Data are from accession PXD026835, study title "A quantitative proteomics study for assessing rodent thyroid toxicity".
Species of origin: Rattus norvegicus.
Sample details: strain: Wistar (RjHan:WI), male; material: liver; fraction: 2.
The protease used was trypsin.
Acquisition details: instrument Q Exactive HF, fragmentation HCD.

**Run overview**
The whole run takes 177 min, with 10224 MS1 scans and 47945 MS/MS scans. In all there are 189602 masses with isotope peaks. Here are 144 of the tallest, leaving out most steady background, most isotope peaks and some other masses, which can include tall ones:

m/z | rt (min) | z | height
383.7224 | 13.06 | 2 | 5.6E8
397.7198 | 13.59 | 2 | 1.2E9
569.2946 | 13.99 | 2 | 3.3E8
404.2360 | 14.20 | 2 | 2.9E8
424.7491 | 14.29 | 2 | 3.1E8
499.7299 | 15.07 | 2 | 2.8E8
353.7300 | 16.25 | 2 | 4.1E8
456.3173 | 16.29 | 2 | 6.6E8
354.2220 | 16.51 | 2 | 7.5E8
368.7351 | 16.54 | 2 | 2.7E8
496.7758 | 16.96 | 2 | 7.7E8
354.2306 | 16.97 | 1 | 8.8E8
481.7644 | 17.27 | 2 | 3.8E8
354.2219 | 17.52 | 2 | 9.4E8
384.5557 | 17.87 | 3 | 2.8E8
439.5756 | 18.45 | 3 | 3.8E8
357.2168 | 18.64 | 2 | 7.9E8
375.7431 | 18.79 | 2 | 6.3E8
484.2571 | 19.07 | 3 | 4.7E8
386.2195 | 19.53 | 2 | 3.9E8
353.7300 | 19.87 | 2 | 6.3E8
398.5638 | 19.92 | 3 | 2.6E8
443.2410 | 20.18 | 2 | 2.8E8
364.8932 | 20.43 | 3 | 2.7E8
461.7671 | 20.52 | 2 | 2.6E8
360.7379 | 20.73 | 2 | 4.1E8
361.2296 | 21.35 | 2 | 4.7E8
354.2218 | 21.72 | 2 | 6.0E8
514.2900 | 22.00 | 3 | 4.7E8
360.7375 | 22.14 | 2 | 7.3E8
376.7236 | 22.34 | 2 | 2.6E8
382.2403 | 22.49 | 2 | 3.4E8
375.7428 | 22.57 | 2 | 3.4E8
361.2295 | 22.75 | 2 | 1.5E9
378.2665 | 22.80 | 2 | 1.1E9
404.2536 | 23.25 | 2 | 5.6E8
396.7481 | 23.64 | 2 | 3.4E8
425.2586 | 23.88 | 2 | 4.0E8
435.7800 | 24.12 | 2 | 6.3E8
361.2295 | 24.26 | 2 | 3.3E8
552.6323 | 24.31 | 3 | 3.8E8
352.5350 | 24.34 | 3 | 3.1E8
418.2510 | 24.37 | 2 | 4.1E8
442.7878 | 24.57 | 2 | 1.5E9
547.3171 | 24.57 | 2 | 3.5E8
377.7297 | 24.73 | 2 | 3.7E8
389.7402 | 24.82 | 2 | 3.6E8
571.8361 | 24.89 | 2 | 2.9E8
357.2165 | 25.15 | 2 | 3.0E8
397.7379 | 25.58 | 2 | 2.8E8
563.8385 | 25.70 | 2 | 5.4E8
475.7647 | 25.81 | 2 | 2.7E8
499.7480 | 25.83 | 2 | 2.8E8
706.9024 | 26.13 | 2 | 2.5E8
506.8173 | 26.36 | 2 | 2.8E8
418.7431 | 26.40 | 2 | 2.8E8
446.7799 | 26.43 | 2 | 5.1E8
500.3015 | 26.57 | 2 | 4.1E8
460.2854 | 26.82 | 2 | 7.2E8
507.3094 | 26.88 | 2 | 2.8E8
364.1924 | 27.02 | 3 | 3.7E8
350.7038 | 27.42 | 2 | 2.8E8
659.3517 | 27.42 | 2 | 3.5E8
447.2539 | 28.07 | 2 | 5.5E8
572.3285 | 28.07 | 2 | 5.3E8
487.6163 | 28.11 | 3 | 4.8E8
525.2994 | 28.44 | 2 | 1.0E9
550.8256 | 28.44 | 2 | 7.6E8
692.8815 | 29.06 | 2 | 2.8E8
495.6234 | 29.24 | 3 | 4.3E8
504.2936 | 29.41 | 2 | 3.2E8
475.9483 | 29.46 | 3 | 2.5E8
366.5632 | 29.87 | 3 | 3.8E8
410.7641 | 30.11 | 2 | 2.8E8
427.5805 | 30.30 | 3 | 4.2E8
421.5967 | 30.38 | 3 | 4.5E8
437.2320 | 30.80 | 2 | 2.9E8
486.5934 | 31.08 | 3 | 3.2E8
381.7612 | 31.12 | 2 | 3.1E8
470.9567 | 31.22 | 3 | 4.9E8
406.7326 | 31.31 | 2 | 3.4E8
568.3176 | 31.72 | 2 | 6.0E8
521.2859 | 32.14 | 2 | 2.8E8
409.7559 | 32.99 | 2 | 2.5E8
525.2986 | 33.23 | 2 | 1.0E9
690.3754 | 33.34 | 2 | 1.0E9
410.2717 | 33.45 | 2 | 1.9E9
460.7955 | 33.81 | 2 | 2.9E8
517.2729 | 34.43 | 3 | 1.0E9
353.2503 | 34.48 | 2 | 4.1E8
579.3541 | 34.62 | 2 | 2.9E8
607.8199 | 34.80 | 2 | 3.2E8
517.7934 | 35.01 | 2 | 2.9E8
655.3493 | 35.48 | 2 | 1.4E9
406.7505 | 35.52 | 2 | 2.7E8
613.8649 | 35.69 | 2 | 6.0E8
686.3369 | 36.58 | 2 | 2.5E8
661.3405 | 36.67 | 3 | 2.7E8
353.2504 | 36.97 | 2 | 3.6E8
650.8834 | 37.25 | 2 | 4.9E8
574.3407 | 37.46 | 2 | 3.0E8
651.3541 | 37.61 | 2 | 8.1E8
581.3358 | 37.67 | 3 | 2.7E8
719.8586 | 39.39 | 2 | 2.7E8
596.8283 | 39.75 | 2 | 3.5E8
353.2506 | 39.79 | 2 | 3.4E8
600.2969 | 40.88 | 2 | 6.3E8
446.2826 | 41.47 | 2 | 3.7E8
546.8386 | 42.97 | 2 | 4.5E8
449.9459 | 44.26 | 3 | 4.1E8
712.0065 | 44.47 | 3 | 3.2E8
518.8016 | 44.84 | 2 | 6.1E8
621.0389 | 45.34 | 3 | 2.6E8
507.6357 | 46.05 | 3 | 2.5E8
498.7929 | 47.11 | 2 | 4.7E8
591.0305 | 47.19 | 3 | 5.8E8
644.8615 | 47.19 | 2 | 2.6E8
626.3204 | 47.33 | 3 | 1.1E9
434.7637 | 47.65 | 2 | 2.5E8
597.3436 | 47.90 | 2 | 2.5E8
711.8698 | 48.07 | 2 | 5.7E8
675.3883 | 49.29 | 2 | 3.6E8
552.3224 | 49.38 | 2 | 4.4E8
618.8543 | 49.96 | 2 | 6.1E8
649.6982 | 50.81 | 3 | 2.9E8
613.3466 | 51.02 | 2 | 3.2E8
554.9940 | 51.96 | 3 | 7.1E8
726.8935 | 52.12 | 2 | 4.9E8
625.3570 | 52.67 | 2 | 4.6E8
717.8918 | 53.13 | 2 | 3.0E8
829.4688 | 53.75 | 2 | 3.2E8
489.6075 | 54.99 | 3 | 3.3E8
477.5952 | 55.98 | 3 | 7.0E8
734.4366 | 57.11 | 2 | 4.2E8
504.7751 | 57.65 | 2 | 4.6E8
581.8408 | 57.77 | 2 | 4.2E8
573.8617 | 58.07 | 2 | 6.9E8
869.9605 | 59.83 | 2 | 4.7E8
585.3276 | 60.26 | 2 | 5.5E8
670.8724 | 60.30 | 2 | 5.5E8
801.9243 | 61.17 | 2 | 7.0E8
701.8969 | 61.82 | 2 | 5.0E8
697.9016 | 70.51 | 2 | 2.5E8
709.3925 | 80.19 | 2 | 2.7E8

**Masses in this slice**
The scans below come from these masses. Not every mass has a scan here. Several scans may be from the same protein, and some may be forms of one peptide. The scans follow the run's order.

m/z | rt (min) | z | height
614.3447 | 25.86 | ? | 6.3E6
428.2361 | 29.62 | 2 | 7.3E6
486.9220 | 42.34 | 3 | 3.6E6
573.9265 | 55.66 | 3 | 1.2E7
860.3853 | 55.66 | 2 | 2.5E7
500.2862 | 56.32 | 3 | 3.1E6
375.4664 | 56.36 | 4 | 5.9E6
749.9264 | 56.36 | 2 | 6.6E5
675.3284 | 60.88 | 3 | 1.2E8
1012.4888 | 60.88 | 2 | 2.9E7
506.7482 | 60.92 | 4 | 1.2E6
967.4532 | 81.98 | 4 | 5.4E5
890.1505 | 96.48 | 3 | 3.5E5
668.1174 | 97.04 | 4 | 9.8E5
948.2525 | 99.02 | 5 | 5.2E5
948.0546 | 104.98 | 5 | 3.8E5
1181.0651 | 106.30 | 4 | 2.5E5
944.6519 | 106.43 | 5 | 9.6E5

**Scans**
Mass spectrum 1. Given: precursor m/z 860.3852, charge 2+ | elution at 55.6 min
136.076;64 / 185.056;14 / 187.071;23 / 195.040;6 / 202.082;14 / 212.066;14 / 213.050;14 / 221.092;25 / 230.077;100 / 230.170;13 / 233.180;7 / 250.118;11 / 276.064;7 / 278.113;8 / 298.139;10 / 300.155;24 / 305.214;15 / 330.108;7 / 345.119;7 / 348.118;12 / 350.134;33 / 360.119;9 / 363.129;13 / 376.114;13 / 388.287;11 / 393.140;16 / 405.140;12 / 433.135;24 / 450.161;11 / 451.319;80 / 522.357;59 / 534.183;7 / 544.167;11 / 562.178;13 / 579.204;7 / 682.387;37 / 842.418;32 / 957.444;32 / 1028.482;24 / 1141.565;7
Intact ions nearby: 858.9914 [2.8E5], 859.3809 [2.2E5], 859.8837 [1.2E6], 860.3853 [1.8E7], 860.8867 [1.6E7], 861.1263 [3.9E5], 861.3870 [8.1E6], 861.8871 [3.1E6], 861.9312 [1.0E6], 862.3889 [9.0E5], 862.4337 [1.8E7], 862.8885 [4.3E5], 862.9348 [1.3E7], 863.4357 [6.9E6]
Likeliest peptide: DNYGELADC(cam)C(cam)AK(tmtpro)
Match confidence: 0.99
Matched peaks: 136.08 [immonium Y] | 187.07 [GE internal] | 202.08 [a2] | 212.07 [b2-H2O] | 213.05 [b2-NH3] | 221.09 [YG internal] | 230.08 [b2] | 250.12 [NY-CO internal] | 276.06 [DC(cam) internal] | 278.11 [NY internal] | 300.16 [GEL internal] | 305.21 [whole tag] | 350.13 [YGE internal] | 376.11 [b3-NH3] | 393.14 [b3] | 433.14 [b4-NH3] | 450.16 [b4] | 451.32 [y1] | 522.36 [y2] | 562.18 [b5-NH3] | 579.20 [b5] | 682.39 [y3] | 842.42 [y4] | 957.44 [y5] | 1028.48 [y6] | 1141.57 [y7]

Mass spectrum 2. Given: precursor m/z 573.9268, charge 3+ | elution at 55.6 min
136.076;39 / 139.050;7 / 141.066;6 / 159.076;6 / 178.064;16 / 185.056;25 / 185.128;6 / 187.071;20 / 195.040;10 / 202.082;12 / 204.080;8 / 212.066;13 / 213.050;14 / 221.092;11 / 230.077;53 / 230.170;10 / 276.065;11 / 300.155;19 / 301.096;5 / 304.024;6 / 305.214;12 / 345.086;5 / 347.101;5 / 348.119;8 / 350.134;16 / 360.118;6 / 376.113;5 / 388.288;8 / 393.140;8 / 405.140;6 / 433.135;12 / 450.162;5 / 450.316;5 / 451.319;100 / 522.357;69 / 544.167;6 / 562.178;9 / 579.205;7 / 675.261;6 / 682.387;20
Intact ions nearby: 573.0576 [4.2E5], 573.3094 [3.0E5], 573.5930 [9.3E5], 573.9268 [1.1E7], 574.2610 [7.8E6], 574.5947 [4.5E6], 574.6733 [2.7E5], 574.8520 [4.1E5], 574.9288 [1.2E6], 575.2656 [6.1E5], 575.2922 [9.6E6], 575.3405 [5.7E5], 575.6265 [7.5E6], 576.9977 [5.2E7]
The same neutral mass as scan 1, at another charge and at about the same time. Recurring here: scan 1's b2, b3, b4, b5, y1, y2 and y3.
Likeliest peptide: DNYGELADC(cam)C(cam)AK(tmtpro)
Match confidence: 0.99
Matched peaks: 136.08 [immonium Y] | 159.08 [GE-CO internal] | 185.13 [LA internal] | 187.07 [GE internal] | 202.08 [a2] | 212.07 [b2-H2O] | 213.05 [b2-NH3] | 221.09 [YG internal] | 230.08 [b2] | 276.07 [DC(cam) internal] | 300.16 [GEL internal] | 305.21 [whole tag] | 347.10 [ADC(cam) internal] | 350.13 [YGE internal] | 376.11 [b3-NH3] | 393.14 [b3] | 433.14 [b4-NH3] | 450.16 [b4] | 451.32 [y1] | 522.36 [y2] | 562.18 [b5-NH3] | 579.21 [b5] | 675.26 [b6-NH3] | 682.39 [y3]

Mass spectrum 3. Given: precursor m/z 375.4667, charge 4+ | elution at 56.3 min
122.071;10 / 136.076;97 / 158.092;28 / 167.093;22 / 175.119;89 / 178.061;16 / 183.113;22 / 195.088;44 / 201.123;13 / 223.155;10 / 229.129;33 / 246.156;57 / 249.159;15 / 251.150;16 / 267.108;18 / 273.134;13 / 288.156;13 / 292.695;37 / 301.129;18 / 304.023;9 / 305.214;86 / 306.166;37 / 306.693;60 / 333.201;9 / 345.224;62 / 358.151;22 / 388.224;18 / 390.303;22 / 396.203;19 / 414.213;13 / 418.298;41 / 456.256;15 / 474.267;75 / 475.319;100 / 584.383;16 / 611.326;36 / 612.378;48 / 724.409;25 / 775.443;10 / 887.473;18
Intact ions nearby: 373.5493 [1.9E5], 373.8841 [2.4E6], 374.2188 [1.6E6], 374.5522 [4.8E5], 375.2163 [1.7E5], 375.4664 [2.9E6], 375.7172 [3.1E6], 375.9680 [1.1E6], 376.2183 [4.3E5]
Likeliest peptide: (tmtpro)-LGHYLHEVAR
Match confidence: 0.99
Matched peaks: 136.08 [immonium Y] | 158.09 [y1-NH3] | 167.09 [GH-CO internal] | 175.12 [y1] | 195.09 [GH internal] | 223.16 [LH-CO internal] | 229.13 [y2-NH3] | 246.16 [y2] | 251.15 [LH internal] | 267.11 [HE internal] | 273.13 [HY-CO internal] | 301.13 [HY internal] | 305.21 [whole tag] | 306.17 [y5++] | 306.69 [b3++] | 345.22 [y3] | 358.15 [GHY internal] | 388.22 [b4++] | 390.30 [a1] | 414.21 [HYL internal] | 418.30 [b1] | 456.26 [y4-H2O] | 474.27 [y4] | 475.32 [b2] | 584.38 [a3] | 611.33 [y5] | 612.38 [b3] | 724.41 [y6] | 775.44 [b4] | 887.47 [y7]

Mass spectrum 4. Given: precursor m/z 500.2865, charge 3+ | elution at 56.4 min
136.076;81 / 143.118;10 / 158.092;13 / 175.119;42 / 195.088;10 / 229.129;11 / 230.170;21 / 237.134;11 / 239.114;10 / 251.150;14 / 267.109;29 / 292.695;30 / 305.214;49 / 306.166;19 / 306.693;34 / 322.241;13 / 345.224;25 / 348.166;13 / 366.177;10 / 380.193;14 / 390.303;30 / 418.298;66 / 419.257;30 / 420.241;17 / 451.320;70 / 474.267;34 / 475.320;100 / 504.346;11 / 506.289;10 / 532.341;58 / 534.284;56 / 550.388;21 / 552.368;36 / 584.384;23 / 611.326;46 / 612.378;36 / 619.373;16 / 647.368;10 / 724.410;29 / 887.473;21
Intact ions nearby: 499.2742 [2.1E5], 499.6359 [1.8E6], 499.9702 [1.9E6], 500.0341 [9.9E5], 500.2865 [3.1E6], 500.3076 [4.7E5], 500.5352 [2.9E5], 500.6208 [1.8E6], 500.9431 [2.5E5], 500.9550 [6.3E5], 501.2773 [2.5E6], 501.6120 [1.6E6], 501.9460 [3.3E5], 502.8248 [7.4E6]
Same neutral mass as scan 3, at another charge and at about the same time. Recurring here: that scan's b3++, y1, y3, y4, y5, y5++, y6 and y7.
Likeliest peptide: (tmtpro)-LGHYLHEVAR
Match confidence: 0.99
Matched peaks: 136.08 [immonium Y] | 158.09 [y1-NH3] | 175.12 [y1] | 195.09 [GH internal] | 229.13 [y2-NH3] | 239.11 [HE-CO internal] | 251.15 [LH internal] | 267.11 [HE internal] | 305.21 [whole tag] | 306.17 [y5++] | 306.69 [b3++] | 345.22 [y3] | 348.17 [HEV-H2O internal] | 366.18 [HEV internal] | 380.19 [LHE internal] | 390.30 [a1] | 418.30 [b1] | 474.27 [y4] | 475.32 [b2] | 584.38 [a3] | 611.33 [y5] | 612.38 [b3] | 724.41 [y6] | 887.47 [y7]

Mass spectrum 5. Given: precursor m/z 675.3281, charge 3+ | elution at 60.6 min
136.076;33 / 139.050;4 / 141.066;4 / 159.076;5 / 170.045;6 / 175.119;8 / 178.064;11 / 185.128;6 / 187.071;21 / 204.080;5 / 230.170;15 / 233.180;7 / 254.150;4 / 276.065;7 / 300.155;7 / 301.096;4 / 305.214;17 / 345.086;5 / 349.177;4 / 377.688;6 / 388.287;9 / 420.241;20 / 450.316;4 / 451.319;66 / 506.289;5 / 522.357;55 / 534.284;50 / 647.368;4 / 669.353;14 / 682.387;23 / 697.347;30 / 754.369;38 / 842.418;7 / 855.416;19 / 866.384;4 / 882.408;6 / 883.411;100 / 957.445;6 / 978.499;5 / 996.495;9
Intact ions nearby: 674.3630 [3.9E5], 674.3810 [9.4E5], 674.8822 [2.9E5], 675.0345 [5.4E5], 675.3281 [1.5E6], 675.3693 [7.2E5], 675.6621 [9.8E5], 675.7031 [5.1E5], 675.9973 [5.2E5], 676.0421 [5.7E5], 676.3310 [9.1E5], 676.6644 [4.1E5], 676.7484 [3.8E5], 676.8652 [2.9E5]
Against scan 2, this peptide measures about 304.20 Da heavier. Recurring here: scan 2's y1, y2 and y3. Moved by the same mass: scan 2's b2 to 534.28, b3 to 697.35, b4 to 754.37, b5 to 883.41.
Likeliest peptide: (tmtpro)-DNYGELADC(cam)C(cam)AK(tmtpro)
Match confidence: 0.99
Matched peaks: 136.08 [immonium Y] | 159.08 [GE-CO internal] | 185.13 [LA internal] | 187.07 [GE internal] | 276.07 [DC(cam) internal] | 300.16 [GEL internal] | 305.21 [whole tag] | 420.24 [b1] | 451.32 [y1] | 506.29 [a2] | 522.36 [y2] | 534.28 [b2] | 669.35 [a3] | 682.39 [y3] | 697.35 [b3] | 754.37 [b4] | 842.42 [y4] | 855.42 [a5] | 866.38 [b5-NH3] | 883.41 [b5] | 957.45 [y5] | 996.50 [b6]

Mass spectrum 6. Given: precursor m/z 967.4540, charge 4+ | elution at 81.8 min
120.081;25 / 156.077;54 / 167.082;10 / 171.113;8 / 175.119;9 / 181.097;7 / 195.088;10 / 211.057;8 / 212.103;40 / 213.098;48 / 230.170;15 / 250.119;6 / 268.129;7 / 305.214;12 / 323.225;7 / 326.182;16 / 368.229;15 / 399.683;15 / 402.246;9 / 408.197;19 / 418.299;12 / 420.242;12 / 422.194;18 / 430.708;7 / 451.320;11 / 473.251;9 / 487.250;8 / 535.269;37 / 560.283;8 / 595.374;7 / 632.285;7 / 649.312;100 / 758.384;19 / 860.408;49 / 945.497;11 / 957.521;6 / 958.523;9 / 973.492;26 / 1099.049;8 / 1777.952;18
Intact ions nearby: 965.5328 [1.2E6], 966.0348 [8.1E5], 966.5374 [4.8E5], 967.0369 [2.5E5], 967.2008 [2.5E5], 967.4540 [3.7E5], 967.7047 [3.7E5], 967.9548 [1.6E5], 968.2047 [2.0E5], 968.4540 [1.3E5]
Likeliest peptide: (tmtpro)-DDNPNLPPFQRPEAEAM(ox)C(cam)TSFQENPTSFLGH
Match confidence: 0.90
Matched peaks: 120.08 [immonium F] | 156.08 [y1] | 171.11 [LG internal] | 195.09 [y2-H2O] | 212.10 [NP internal] | 213.10 [y2] | 305.21 [whole tag] | 326.18 [y3] | 420.24 [b1] | 473.25 [y4] | 535.27 [b2] | 560.28 [y5] | 632.29 [b3-NH3] | 649.31 [b3] | 758.38 [y7] | 860.41 [b5] | 945.50 [a6] | 973.49 [b6]

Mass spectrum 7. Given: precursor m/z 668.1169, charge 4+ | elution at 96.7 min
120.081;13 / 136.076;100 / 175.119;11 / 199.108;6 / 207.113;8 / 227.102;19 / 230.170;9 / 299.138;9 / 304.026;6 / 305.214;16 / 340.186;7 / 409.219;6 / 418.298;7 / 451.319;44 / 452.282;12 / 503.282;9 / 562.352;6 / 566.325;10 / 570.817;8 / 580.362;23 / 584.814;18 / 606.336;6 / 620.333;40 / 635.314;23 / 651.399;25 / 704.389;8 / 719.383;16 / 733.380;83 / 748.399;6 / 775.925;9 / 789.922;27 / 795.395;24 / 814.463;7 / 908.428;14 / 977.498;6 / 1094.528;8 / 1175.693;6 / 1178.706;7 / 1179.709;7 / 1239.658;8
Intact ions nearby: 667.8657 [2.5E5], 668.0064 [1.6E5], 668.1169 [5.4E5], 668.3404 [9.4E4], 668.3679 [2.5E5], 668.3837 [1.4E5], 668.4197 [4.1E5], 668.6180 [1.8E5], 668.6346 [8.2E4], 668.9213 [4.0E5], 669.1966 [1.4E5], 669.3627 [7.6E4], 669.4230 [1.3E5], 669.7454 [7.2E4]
Likeliest peptide: (tmtpro)-RHPYFYAPELLYYAEK(tmtpro) with an M+1 precursor
Match confidence: 0.99
Matched peaks: 120.08 [immonium F] | 136.08 [immonium Y] | 199.11 [PE-CO internal] | 227.10 [PE internal] | 305.21 [whole tag] | 340.19 [PEL internal] | 451.32 [y1] | 503.28 [b5++] | 562.35 [y2-H2O] | 580.36 [y2] | 584.81 [b6++] | 620.33 [b7++] | 651.40 [y3] | 733.38 [b9++] | 789.92 [b10++] | 814.46 [y4] | 1239.66 [b7]

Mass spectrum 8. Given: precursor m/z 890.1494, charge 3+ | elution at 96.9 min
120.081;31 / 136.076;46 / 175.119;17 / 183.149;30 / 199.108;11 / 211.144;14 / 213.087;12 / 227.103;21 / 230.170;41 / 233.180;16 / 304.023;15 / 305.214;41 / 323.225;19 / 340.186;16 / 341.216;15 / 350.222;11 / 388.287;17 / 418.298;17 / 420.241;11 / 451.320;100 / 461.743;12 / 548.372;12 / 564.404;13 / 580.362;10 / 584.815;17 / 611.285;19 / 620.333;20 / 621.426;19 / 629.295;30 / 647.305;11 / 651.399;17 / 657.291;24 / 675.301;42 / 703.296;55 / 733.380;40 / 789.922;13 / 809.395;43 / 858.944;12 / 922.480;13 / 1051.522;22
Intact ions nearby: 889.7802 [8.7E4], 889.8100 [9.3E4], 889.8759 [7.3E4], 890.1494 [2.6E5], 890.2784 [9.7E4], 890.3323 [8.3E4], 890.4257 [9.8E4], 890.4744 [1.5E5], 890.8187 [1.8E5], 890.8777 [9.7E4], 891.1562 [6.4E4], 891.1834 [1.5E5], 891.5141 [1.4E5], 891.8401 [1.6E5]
Likeliest peptide: (tmtpro)-RHPYFYAPELLYYAEK(tmtpro)
Match confidence: 0.90
Matched peaks: 120.08 [immonium F] | 136.08 [immonium Y] | 305.21 [whole tag] | 340.19 [PEL internal] | 451.32 [y1] | 580.36 [y2] | 584.82 [b6++] | 620.33 [b7++] | 651.40 [y3] | 733.38 [b9++] | 789.92 [b10++]

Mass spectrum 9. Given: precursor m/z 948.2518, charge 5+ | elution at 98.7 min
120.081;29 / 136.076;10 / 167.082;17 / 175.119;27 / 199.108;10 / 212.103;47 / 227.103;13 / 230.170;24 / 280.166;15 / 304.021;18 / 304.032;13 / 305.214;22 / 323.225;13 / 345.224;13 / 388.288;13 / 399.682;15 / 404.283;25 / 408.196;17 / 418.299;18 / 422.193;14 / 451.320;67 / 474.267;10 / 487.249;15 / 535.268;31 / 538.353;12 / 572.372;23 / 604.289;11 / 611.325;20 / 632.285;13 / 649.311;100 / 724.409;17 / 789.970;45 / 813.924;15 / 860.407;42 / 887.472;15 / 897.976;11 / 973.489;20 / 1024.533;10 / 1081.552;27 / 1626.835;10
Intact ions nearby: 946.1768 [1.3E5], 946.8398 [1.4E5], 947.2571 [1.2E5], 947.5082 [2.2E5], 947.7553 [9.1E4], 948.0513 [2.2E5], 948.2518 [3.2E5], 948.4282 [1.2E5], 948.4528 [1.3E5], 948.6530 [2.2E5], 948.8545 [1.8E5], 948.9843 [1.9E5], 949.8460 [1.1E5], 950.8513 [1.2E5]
Likeliest peptide: (tmtpro)-DDNPNLPPFQRPEAEAM(ox)C(cam)TSFQENPTSFLGHYLHEVAR with an M+2 precursor
Match confidence: 0.80
Also possible: (tmtpro)-DDNPNLPPFQRPEAEAM(ox)C(cam)TSFQEN(deam)PTSFLGHYLHEVAR with an M+1 precursor (prob. 0.10); anything else (prob. 0.10)
Deamidation and a 13C precursor both add about 1 Da.
Matched peaks (first sequence): 120.08 [immonium F] | 136.08 [immonium Y] | 175.12 [y1] | 199.11 [PT internal] | 212.10 [NP internal] | 227.10 [PE internal] | 305.21 [whole tag] | 345.22 [y3] | 474.27 [y4] | 535.27 [b2] | 611.33 [y5] | 632.29 [b3-NH3] | 649.31 [b3] | 724.41 [y6] | 813.92 [y14++] | 860.41 [b5] | 887.47 [y7] | 973.49 [b6] | 1024.53 [y8] | 1081.55 [y9] | 1626.84 [y14]

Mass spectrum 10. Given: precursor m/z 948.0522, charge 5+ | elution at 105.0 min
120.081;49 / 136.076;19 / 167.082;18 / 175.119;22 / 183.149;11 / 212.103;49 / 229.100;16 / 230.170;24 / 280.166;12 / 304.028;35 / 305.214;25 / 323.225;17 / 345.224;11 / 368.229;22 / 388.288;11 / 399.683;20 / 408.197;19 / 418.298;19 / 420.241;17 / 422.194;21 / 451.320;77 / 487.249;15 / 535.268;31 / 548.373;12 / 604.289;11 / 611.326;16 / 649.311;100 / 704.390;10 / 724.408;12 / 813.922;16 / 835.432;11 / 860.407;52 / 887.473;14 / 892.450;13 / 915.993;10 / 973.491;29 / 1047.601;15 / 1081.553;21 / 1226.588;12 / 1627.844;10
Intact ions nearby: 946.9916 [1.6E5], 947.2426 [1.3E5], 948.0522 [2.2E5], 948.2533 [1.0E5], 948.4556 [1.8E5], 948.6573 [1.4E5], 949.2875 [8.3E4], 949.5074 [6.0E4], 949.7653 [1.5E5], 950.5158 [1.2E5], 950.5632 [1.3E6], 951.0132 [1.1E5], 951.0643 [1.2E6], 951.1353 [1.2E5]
Likeliest peptide: (tmtpro)-DDNPNLPPFQRPEAEAM(ox)C(cam)TSFQENPTSFLGHYLHEVAR with an M+1 precursor
Match confidence: 0.85
Also possible: anything else (prob. 0.15)
Matched peaks: 120.08 [immonium F] | 136.08 [immonium Y] | 175.12 [y1] | 212.10 [NP internal] | 305.21 [whole tag] | 345.22 [y3] | 420.24 [b1] | 535.27 [b2] | 611.33 [y5] | 649.31 [b3] | 724.41 [y6] | 813.92 [y14++] | 860.41 [b5] | 887.47 [y7] | 973.49 [b6] | 1081.55 [y9]

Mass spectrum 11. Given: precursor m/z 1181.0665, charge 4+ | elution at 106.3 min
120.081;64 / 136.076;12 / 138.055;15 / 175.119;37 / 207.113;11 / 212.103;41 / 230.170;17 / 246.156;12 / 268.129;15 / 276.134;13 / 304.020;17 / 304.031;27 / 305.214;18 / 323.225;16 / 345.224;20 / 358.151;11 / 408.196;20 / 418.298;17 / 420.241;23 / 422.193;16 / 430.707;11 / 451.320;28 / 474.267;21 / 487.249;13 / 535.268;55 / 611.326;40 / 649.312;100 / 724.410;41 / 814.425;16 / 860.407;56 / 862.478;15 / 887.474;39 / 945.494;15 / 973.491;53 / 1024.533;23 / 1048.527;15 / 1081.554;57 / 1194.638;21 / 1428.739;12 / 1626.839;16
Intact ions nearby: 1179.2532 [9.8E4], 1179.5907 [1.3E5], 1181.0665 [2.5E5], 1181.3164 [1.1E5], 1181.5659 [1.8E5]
Likeliest peptide: (tmtpro)-DDNPNLPPFQRPEAEAMC(cam)TSFQENPTSFLGHYLHEVAR with an M+2 precursor
Match confidence: 0.90
Matched peaks: 120.08 [immonium F] | 136.08 [immonium Y] | 175.12 [y1] | 212.10 [NP internal] | 246.16 [y2] | 276.13 [FQ internal] | 305.21 [whole tag] | 345.22 [y3] | 358.15 [GHY internal] | 420.24 [b1] | 474.27 [y4] | 535.27 [b2] | 611.33 [y5] | 649.31 [b3] | 724.41 [y6] | 860.41 [b5] | 887.47 [y7] | 945.49 [a6] | 973.49 [b6] | 1024.53 [y8] | 1048.53 [b16++] | 1081.55 [y9] | 1194.64 [y10] | 1428.74 [y12] | 1626.84 [y14]

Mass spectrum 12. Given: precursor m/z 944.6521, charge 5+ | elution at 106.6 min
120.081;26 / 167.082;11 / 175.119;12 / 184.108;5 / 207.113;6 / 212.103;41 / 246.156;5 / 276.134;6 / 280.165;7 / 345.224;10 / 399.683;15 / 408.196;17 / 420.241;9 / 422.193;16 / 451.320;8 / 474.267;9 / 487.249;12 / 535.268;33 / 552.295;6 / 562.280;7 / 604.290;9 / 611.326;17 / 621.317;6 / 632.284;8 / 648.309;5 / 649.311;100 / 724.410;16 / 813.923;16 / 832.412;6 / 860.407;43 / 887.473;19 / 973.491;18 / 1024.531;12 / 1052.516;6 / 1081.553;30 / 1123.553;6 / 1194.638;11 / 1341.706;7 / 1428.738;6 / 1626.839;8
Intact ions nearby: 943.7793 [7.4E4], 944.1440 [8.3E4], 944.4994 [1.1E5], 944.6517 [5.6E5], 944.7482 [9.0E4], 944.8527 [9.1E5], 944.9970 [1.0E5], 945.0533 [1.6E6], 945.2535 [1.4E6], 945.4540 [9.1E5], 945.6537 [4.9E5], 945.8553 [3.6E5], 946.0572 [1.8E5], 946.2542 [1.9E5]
Against scan 3, the neutral mass is about 3220.39 Da heavier. Shared peaks include that scan's y1, y2, y3, y4, y5, y6 and y7.
Likeliest peptide: (tmtpro)-DDNPNLPPFQRPEAEAMC(cam)TSFQENPTSFLGHYLHEVAR
Match confidence: 0.90
Matched peaks: 120.08 [immonium F] | 175.12 [y1] | 184.11 [NP-CO internal] | 212.10 [NP internal] | 246.16 [y2] | 276.13 [FQ internal] | 345.22 [y3] | 420.24 [b1] | 474.27 [y4] | 535.27 [b2] | 611.33 [y5] | 621.32 [a3] | 632.28 [b3-NH3] | 649.31 [b3] | 724.41 [y6] | 813.92 [y14++] | 832.41 [a5] | 860.41 [b5] | 887.47 [y7] | 973.49 [b6] | 1024.53 [y8] | 1081.55 [y9] | 1194.64 [y10] | 1341.71 [y11] | 1428.74 [y12] | 1626.84 [y14]

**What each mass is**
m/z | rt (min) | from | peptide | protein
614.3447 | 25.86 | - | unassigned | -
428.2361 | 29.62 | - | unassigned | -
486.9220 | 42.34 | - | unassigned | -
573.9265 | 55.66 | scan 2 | DNYGELADC(cam)C(cam)AK(tmtpro) | Alb
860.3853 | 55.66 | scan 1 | DNYGELADC(cam)C(cam)AK(tmtpro) | Alb
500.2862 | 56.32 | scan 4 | (tmtpro)-LGHYLHEVAR | Alb
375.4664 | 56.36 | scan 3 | (tmtpro)-LGHYLHEVAR | Alb
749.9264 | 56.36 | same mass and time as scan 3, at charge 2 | (tmtpro)-LGHYLHEVAR | Alb
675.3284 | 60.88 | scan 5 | (tmtpro)-DNYGELADC(cam)C(cam)AK(tmtpro) | Alb
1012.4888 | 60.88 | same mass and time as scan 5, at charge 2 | (tmtpro)-DNYGELADC(cam)C(cam)AK(tmtpro) | Alb
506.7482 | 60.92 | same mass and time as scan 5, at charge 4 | (tmtpro)-DNYGELADC(cam)C(cam)AK(tmtpro) | Alb
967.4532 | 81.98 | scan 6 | (tmtpro)-DDNPNLPPFQRPEAEAM(ox)C(cam)TSFQENPTSFLGH | Alb
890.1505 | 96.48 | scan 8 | (tmtpro)-RHPYFYAPELLYYAEK(tmtpro) | Alb
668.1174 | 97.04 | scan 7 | (tmtpro)-RHPYFYAPELLYYAEK(tmtpro) with an M+1 precursor | Alb
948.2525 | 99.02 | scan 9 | (tmtpro)-DDNPNLPPFQRPEAEAM(ox)C(cam)TSFQENPTSFLGHYLHEVAR with an M+2 precursor (uncertain) | Alb
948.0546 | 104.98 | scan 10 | (tmtpro)-DDNPNLPPFQRPEAEAM(ox)C(cam)TSFQENPTSFLGHYLHEVAR with an M+1 precursor | Alb
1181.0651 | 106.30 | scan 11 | (tmtpro)-DDNPNLPPFQRPEAEAMC(cam)TSFQENPTSFLGHYLHEVAR with an M+2 precursor | Alb
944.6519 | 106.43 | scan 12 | (tmtpro)-DDNPNLPPFQRPEAEAMC(cam)TSFQENPTSFLGHYLHEVAR | Alb

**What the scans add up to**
- Scans 1, 2, 3, 4, 5, 6, 7, 8, 9, 10, 11 and 12: 5 peptides of Albumin (Alb, P02770). These scans cover residues 106-117 and 131-184 of its 608 residues.